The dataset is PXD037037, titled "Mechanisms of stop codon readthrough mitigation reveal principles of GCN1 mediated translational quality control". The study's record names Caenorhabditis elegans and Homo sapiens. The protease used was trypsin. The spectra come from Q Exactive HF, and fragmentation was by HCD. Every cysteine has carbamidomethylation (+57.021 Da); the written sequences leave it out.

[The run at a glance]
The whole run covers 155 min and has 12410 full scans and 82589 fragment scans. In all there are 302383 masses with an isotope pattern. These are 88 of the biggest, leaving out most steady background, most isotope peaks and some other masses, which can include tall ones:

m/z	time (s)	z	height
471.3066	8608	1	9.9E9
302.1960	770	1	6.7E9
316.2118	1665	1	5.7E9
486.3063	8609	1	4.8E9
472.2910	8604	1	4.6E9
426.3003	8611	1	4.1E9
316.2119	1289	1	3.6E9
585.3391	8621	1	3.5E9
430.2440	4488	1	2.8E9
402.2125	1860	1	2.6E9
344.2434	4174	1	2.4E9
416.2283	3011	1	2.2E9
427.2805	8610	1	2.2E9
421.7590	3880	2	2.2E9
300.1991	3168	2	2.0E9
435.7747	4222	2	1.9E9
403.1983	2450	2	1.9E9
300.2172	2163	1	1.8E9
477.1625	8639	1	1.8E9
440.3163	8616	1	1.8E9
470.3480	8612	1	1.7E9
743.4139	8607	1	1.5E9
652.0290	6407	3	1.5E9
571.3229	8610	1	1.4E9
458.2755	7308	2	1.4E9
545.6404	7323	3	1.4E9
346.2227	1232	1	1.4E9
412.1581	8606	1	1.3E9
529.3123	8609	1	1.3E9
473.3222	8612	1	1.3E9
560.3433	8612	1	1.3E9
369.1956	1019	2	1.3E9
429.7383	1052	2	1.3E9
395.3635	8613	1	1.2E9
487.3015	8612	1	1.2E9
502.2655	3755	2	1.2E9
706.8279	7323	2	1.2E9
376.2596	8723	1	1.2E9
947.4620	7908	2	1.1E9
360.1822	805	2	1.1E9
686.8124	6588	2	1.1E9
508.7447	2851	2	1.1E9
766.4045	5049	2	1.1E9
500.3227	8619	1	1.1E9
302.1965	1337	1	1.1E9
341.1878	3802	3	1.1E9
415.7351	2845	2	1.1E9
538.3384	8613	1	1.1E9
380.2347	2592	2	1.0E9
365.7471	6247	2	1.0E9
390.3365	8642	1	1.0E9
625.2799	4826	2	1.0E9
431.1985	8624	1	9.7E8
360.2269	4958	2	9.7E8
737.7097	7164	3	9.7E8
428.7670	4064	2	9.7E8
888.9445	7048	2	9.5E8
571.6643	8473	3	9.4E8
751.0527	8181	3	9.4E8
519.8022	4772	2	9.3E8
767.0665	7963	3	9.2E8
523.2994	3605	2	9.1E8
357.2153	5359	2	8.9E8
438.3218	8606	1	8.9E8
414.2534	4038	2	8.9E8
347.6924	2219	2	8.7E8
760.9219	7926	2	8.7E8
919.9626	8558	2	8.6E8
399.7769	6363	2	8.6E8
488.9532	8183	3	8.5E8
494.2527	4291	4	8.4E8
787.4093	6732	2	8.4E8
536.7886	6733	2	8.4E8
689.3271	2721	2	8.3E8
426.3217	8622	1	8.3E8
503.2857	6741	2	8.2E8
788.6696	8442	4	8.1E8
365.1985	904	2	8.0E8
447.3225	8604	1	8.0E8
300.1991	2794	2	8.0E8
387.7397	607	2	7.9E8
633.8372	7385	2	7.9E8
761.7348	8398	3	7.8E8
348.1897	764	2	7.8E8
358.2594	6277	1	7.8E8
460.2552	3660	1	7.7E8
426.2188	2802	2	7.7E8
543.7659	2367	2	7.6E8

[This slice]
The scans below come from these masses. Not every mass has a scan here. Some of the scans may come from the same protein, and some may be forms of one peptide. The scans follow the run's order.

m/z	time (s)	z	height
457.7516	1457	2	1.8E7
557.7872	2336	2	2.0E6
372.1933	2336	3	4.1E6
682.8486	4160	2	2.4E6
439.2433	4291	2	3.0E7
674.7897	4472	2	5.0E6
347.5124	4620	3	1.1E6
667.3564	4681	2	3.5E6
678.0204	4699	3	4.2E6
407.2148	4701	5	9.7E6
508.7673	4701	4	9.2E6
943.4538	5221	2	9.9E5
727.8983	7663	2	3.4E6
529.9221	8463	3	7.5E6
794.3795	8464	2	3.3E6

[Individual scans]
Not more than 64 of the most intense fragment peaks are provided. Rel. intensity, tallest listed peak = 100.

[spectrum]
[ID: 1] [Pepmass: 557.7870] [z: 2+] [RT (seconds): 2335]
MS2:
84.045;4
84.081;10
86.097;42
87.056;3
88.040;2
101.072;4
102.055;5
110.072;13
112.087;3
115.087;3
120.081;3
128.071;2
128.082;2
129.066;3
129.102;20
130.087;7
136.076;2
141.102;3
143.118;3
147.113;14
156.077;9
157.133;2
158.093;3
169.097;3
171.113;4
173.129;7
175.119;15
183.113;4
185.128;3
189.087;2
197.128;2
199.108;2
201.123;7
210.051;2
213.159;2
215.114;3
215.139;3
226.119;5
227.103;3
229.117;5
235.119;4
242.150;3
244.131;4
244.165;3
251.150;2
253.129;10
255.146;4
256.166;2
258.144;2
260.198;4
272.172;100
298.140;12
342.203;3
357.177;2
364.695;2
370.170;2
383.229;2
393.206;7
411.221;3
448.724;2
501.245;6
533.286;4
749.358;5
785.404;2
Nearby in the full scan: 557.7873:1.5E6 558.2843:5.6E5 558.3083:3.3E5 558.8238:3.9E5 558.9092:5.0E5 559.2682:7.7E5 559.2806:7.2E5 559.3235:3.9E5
Rank 1: ISEGPQHLPH
Estimated probability: 99%
Explained peaks: 156.08 is y1 | 253.13 is y2 | 364.70 is y6 2+ | 785.40 is y7 | 393.21 is y7 2+ | 501.25 is y9 2+ | 201.12 is b2 | 749.36 is b7 | 235.12 is y2-H2O | 448.72 is y8-H2O 2+ | 183.11 is b2-H2O | 173.13 is a2 | 84.05 is Imm-E-H2O | 86.10 is Imm-L/I | 101.07 is Imm-Q | 102.06 is Imm-E | 110.07 is Imm-H

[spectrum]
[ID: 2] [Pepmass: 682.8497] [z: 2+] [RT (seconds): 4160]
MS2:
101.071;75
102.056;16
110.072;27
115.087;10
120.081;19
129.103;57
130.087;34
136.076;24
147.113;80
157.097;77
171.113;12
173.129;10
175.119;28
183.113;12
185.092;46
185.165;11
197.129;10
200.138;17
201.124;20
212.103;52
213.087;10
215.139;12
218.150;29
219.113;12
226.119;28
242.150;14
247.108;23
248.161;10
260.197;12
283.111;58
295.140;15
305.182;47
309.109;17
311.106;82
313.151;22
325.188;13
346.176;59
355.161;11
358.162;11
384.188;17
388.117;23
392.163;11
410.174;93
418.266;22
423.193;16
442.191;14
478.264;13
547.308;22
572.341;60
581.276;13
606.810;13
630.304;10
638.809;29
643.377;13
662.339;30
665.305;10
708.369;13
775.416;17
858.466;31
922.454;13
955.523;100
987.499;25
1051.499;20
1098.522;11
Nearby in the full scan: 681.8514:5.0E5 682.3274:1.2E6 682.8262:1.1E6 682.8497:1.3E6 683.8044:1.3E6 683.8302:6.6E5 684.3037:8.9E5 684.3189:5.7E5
Rank 1: M[Oxidation]YVPSQAPNITK
Estimated probability: 99%
Explained peaks: 147.11 is y1 | 248.16 is y2 | 572.34 is y5 | 643.38 is y6 | 858.47 is y8 | 955.52 is y9 | 478.26 is y9 2+ | 311.11 is b2 | 410.17 is b3 | 129.10 is y1-H2O | 130.09 is y1-NH3 | 247.11 is b2-CH4SO | 346.18 is b3-CH4SO | 392.16 is b3-H2O | 283.11 is a2 | 295.14 is internal PSQ-H2O | 313.15 is internal PSQ | 325.19 is internal PNI | 384.19 is internal PSQA | 101.07 is Imm-Q | 136.08 is Imm-Y

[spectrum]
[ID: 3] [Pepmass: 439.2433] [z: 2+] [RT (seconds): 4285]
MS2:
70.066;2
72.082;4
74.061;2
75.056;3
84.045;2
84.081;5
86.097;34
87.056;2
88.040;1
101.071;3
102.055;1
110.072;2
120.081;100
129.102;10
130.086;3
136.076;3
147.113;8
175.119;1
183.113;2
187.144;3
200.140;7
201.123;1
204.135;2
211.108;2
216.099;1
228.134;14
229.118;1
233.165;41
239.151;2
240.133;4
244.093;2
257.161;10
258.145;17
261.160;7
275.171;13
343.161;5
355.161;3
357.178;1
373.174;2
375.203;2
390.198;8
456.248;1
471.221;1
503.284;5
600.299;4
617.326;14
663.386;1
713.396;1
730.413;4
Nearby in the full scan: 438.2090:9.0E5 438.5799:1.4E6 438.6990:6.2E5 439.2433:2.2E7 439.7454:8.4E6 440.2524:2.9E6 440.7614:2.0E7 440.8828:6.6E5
Rank 1: FLNLDQK
Estimated probability: 95%
Explained peaks: 147.11 is y1 | 275.17 is y2 | 390.20 is y3 | 503.28 is y4 | 617.33 is y5 | 730.41 is y6 | 261.16 is b2 | 375.20 is b3 | 129.10 is y1-H2O | 130.09 is y1-NH3 | 257.16 is y2-H2O | 258.15 is y2-NH3 | 373.17 is y3-NH3 | 600.30 is y5-NH3 | 233.17 is a2 | 200.14 is internal LN-CO | 201.12 is internal LD-CO | 216.10 is internal DQ-CO | 228.13 is internal LN | 229.12 is internal LD | 244.09 is internal DQ | 343.16 is internal NLD | 357.18 is internal LDQ | 456.25 is internal LNLD | 471.22 is internal NLDQ | 84.05 is Imm-Q-NH3 | 84.08 is Imm-K-NH3 | 86.10 is Imm-L/I | 87.06 is Imm-N | 88.04 is Imm-D | 101.07 is Imm-Q | 120.08 is Imm-F

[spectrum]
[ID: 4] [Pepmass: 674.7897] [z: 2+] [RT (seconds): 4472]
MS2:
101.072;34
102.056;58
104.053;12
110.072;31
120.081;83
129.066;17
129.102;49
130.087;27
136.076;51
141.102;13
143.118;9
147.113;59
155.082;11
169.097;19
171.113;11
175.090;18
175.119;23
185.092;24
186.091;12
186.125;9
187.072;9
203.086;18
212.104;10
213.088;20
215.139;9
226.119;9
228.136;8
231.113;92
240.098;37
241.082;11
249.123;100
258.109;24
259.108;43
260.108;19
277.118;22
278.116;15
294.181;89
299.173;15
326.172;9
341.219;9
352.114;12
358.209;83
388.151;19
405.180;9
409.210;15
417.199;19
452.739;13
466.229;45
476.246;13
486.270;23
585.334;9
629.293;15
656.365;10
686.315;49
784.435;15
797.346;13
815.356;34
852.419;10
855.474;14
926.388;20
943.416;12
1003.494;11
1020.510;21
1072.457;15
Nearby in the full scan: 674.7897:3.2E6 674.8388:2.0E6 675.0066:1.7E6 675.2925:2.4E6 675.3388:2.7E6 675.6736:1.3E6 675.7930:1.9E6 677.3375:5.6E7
Rank 1: EFEQEGYGDFK
Estimated probability: 99%
Explained peaks: 147.11 is y1 | 294.18 is y2 | 409.21 is y3 | 466.23 is y4 | 629.29 is y5 | 686.32 is y6 | 815.36 is y7 | 943.42 is y8 | 1072.46 is y9 | 277.12 is b2 | 129.10 is y1-H2O | 130.09 is y1-NH3 | 797.35 is y7-H2O | 926.39 is y8-NH3 | 259.11 is b2-H2O | 388.15 is b3-H2O | 102.06 is a1 | 249.12 is a2 | 187.07 is internal EG | 240.10 is internal EQ-H2O | 258.11 is internal EQ | 405.18 is internal FEQ | 101.07 is Imm-Q | 120.08 is Imm-F | 136.08 is Imm-Y
Further peaks fit a co-eluting peptide: DPLGQAHNVAPAYNVNSQK/3 at m/z 675.01, with 213.09 is b2 | 326.17 is b3 | 476.25 is y4 | 852.42 is y7 | 1003.49 is b10 | 1020.51 is y9

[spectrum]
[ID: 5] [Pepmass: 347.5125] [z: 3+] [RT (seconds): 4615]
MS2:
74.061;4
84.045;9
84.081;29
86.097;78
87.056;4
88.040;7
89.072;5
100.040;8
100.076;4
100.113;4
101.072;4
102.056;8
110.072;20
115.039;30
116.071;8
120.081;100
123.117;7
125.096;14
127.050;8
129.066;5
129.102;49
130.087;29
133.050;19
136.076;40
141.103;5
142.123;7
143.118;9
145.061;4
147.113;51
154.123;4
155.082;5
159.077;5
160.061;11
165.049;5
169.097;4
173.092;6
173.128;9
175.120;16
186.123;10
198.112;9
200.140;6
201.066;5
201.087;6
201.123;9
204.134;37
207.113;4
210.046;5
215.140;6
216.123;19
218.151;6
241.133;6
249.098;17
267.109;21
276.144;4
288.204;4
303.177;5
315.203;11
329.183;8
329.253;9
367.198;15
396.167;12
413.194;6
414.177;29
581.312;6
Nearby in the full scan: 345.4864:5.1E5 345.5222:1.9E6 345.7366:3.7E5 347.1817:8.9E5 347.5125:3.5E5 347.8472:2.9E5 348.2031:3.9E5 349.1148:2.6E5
Rank 1: EHFIFYGK
Estimated probability: 90%
Explained peaks: 147.11 is y1 | 74.06 is y1 2+ | 204.13 is y2 | 367.20 is y3 | 267.11 is b2 | 414.18 is b3 | 129.10 is y1-H2O | 130.09 is y1-NH3 | 186.12 is y2-H2O | 249.10 is b2-H2O | 396.17 is b3-H2O | 102.06 is a1 | 84.05 is Imm-E-H2O | 84.08 is Imm-K-NH3 | 86.10 is Imm-L/I | 110.07 is Imm-H | 120.08 is Imm-F | 136.08 is Imm-Y

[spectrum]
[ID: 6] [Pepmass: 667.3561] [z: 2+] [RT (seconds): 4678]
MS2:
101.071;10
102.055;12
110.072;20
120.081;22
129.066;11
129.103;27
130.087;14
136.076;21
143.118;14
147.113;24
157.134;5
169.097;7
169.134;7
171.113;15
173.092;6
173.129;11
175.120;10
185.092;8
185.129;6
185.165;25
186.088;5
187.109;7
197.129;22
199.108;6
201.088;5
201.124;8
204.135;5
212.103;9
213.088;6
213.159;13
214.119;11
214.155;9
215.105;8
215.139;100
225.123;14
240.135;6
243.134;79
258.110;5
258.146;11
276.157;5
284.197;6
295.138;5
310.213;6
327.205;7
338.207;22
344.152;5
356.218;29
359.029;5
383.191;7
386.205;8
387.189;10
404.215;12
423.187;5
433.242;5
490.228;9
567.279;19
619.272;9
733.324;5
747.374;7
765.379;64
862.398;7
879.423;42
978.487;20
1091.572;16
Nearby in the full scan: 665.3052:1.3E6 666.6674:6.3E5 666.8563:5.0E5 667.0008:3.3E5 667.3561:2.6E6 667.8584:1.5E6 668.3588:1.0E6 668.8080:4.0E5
Rank 1: EILVNPTYQEK
Estimated probability: 99%
Explained peaks: 147.11 is y1 | 276.16 is y2 | 404.22 is y3 | 567.28 is y4 | 765.38 is y6 | 383.19 is y6 2+ | 879.42 is y7 | 978.49 is y8 | 1091.57 is y9 | 243.13 is b2 | 356.22 is b3 | 129.10 is y1-H2O | 130.09 is y1-NH3 | 258.15 is y2-H2O | 386.21 is y3-H2O | 387.19 is y3-NH3 | 747.37 is y6-H2O | 862.40 is y7-NH3 | 225.12 is b2-H2O | 338.21 is b3-H2O | 102.06 is a1 | 215.14 is a2 | 171.11 is internal PT-CO | 185.17 is internal LV-CO | 199.11 is internal PT | 212.10 is internal NP | 213.16 is internal LV | 214.12 is internal VN | 258.11 is internal QE | 327.21 is internal LVN | 490.23 is internal PTYQ | 619.27 is internal PTYQE | 101.07 is Imm-Q | 136.08 is Imm-Y

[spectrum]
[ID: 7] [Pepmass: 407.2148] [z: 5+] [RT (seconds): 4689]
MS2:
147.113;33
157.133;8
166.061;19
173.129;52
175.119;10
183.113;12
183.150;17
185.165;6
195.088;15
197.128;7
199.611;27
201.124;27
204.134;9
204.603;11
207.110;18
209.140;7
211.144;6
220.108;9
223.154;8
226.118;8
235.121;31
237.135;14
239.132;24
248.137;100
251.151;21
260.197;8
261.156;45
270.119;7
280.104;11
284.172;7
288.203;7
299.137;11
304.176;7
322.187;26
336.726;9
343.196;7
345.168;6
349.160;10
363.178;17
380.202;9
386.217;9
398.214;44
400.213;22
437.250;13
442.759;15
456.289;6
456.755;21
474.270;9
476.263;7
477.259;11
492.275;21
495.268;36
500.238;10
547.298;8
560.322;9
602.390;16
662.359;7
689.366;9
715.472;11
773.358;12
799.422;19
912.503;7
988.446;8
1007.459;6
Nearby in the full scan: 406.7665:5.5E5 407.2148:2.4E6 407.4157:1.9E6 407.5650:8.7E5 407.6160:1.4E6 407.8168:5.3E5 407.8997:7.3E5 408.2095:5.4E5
Rank 1: LSLVHPQHIAYYDPHGGK
Estimated probability: 99%
Explained peaks: 147.11 is y1 | 204.13 is y2 | 261.16 is y3 | 398.21 is y4 | 199.61 is y4 2+ | 495.27 is y5 | 248.14 is y5 2+ | 773.36 is y7 | 1007.46 is y9 | 201.12 is b2 | 912.50 is b8 | 456.76 is b8 2+ | 380.20 is y4-H2O | 183.11 is b2-H2O | 173.13 is a2 | 195.09 is internal HG | 209.14 is internal VH-CO | 223.15 is internal HI-CO | 226.12 is internal PQ | 235.12 is internal HP | 237.14 is internal VH | 251.15 is internal HI | 322.19 is internal HIA | 349.16 is internal PHGG | 363.18 is internal HPQ | 437.25 is internal SLVH | 476.26 is internal PQHI | 500.24 is internal HPQH | 547.30 is internal PQHIA

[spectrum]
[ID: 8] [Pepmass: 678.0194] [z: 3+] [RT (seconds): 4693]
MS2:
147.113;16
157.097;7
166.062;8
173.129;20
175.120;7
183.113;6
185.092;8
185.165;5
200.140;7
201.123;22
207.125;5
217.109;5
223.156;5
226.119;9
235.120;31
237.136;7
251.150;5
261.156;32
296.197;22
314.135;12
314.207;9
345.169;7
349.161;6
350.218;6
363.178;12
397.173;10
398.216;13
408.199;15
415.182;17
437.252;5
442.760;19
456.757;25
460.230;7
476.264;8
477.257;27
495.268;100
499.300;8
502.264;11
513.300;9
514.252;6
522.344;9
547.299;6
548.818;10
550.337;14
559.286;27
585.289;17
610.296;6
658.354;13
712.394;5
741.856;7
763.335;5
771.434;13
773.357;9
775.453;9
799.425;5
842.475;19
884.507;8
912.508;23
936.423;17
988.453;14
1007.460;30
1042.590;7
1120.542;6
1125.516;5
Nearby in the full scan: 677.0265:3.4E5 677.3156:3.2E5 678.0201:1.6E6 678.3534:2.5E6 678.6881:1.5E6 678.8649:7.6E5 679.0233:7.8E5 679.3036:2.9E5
The same neutral mass as scan 7, in a different charge state and at about the same time. Shared peaks include scan 7's b8, b8 2+, y1, y3, y4, y5, y7 and y9.
Rank 1: LSLVHPQHIAYYDPHGGK
Estimated probability: 99%
Explained peaks: 147.11 is y1 | 261.16 is y3 | 398.22 is y4 | 495.27 is y5 | 610.30 is y6 | 773.36 is y7 | 936.42 is y8 | 1007.46 is y9 | 1120.54 is y10 | 741.86 is y13 2+ | 201.12 is b2 | 314.21 is b3 | 550.34 is b5 | 775.45 is b7 | 912.51 is b8 | 456.76 is b8 2+ | 513.30 is b9 2+ | 548.82 is b10 2+ | 183.11 is b2-H2O | 296.20 is b3-H2O | 173.13 is a2 | 522.34 is a5 | 884.51 is a8 | 207.13 is internal HP-CO | 223.16 is internal HI-CO | 226.12 is internal PQ | 235.12 is internal HP | 237.14 is internal VH | 251.15 is internal HI | 349.16 is internal PHGG | 350.22 is internal LVH | 363.18 is internal HPQ | 437.25 is internal SLVH | 476.26 is internal PQHI | 547.30 is internal PQHIA

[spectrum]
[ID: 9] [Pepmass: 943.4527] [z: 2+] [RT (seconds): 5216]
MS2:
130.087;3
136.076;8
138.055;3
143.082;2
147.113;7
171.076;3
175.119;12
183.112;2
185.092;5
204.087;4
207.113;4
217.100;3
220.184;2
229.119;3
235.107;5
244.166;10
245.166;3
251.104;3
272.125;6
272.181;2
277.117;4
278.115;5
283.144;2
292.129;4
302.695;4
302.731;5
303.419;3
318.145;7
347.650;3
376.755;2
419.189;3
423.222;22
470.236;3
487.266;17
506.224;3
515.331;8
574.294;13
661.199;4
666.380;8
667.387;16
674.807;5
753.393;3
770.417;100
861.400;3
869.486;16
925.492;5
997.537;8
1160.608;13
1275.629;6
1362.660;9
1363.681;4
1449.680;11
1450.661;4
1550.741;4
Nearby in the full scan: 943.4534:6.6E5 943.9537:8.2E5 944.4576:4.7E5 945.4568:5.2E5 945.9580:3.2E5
Rank 1: FSTTSSDYQVPVSPQSR
Estimated probability: 99%
Explained peaks: 175.12 is y1 | 487.27 is y4 | 574.29 is y5 | 770.42 is y7 | 869.49 is y8 | 997.54 is y9 | 1160.61 is y10 | 1275.63 is y11 | 1362.66 is y12 | 1449.68 is y13 | 1550.74 is y14 | 235.11 is b2 | 470.24 is y4-NH3 | 753.39 is y7-NH3 | 861.40 is y16-NH3 2+ | 217.10 is b2-H2O | 318.15 is b3-H2O | 419.19 is b4-H2O | 506.22 is b5-H2O | 207.11 is a2 | 185.09 is internal SP | 292.13 is internal YQ | 136.08 is Imm-Y

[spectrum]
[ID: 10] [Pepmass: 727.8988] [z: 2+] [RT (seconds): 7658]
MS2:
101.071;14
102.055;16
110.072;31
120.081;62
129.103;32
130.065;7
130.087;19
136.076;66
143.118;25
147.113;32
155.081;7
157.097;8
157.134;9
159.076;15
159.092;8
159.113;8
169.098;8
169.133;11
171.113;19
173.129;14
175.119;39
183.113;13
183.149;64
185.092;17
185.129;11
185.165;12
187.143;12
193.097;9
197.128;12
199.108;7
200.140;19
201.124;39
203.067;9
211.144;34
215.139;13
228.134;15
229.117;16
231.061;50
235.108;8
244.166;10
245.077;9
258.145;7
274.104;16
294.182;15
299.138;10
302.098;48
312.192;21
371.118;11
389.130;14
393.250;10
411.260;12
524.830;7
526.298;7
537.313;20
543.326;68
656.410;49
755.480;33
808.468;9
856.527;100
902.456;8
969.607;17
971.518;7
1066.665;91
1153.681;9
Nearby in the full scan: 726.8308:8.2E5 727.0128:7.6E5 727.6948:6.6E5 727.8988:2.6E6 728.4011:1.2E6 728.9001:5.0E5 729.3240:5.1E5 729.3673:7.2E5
Rank 1: DDASPITVLPTAVR
Estimated probability: 99%
Explained peaks: 175.12 is y1 | 543.33 is y5 | 656.41 is y6 | 755.48 is y7 | 856.53 is y8 | 969.61 is y9 | 1066.67 is y10 | 231.06 is b2 | 302.10 is b3 | 389.13 is b4 | 526.30 is y5-NH3 | 524.83 is y10-H2O 2+ | 371.12 is b4-H2O | 203.07 is a2 | 274.10 is a3 | 143.12 is internal AV-CO | 157.10 is internal SP-CO | 159.08 is internal AS | 171.11 is internal AV | 173.13 is internal TV-CO | 183.11 is internal TV-H2O | 183.15 is internal PI-CO | 185.09 is internal SP | 187.14 is internal IT-CO | 197.13 is internal IT-H2O | 199.11 is internal PT | 201.12 is internal TV | 211.14 is internal PI | 215.14 is internal IT | 294.18 is internal PIT-H2O | 312.19 is internal PIT | 411.26 is internal PITV

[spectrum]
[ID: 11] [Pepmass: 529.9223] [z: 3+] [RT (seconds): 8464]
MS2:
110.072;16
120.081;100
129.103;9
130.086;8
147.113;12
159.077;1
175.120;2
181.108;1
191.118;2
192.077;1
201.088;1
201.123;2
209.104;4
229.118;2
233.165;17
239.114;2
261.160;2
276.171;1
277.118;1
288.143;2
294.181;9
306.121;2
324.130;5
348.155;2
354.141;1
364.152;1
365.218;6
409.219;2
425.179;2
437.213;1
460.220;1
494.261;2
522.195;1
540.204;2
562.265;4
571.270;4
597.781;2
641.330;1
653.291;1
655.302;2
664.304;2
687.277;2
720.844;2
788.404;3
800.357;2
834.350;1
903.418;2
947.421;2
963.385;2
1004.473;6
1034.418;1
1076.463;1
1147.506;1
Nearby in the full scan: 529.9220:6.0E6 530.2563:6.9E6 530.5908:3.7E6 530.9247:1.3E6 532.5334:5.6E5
Rank 1: FLDAHTDFFEAFK
Estimated probability: 99%
Explained peaks: 147.11 is y1 | 294.18 is y2 | 365.22 is y3 | 494.26 is y4 | 641.33 is y5 | 788.40 is y6 | 903.42 is y7 | 1004.47 is y8 | 571.27 is y9 2+ | 664.30 is y11 2+ | 720.84 is y12 2+ | 261.16 is b2 | 800.36 is b7 | 947.42 is b8 | 129.10 is y1-H2O | 130.09 is y1-NH3 | 276.17 is y2-H2O | 562.27 is y9-H2O 2+ | 597.78 is y10-H2O 2+ | 655.30 is y11-H2O 2+ | 233.17 is a2 | 181.11 is internal AH-CO | 201.09 is internal EA | 201.12 is internal LD-CO | 209.10 is internal AH | 229.12 is internal LD | 239.11 is internal HT | 277.12 is internal FE | 324.13 is internal DAH | 348.16 is internal FEA | 354.14 is internal HTD | 364.15 is internal TDF | 425.18 is internal DAHT | 437.21 is internal LDAH | 110.07 is Imm-H | 120.08 is Imm-F

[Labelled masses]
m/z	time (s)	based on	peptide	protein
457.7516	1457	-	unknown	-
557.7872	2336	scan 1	ISEGPQHLPH	mpst-1
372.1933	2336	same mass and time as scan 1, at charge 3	ISEGPQHLPH	mpst-1
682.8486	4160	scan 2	M[Oxidation]YVPSQAPNITK	gln-3
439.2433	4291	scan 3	FLNLDQK	gln-3
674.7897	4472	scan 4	EFEQEGYGDFK	mpst-1
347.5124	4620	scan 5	EHFIFYGK	mpst-1
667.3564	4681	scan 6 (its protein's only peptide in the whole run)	EILVNPTYQEK	ugt-48 (rests on one peptide)
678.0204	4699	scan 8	LSLVHPQHIAYYDPHGGK	gln-3
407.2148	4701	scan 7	LSLVHPQHIAYYDPHGGK	gln-3
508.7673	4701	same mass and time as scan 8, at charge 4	LSLVHPQHIAYYDPHGGK	gln-3
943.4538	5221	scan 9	FSTTSSDYQVPVSPQSR	C38H2.3
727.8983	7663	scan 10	DDASPITVLPTAVR	C38H2.3
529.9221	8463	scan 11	FLDAHTDFFEAFK	csn-2
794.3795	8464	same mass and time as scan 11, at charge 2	FLDAHTDFFEAFK	csn-2

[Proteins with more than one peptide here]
- Scans 1, 4 and 5: 3 peptides of Putative thiosulfate sulfurtransferase mpst-1 (mpst-1, O17730). These scans cover residues 43-53, 112-119 and 319-328 of its 328 residues.
- Scans 2, 3, 7 and 8: 3 peptides of Glutamine synthetase (gln-3, Q9U307). These scans cover residues 22-28, 282-299 and 376-387 of its 388 residues.
- Scans 9 and 10: 2 peptides of Wsv136 (C38H2.3, Q7YX56). These scans cover residues 51-67 and 82-95 of its 129 residues.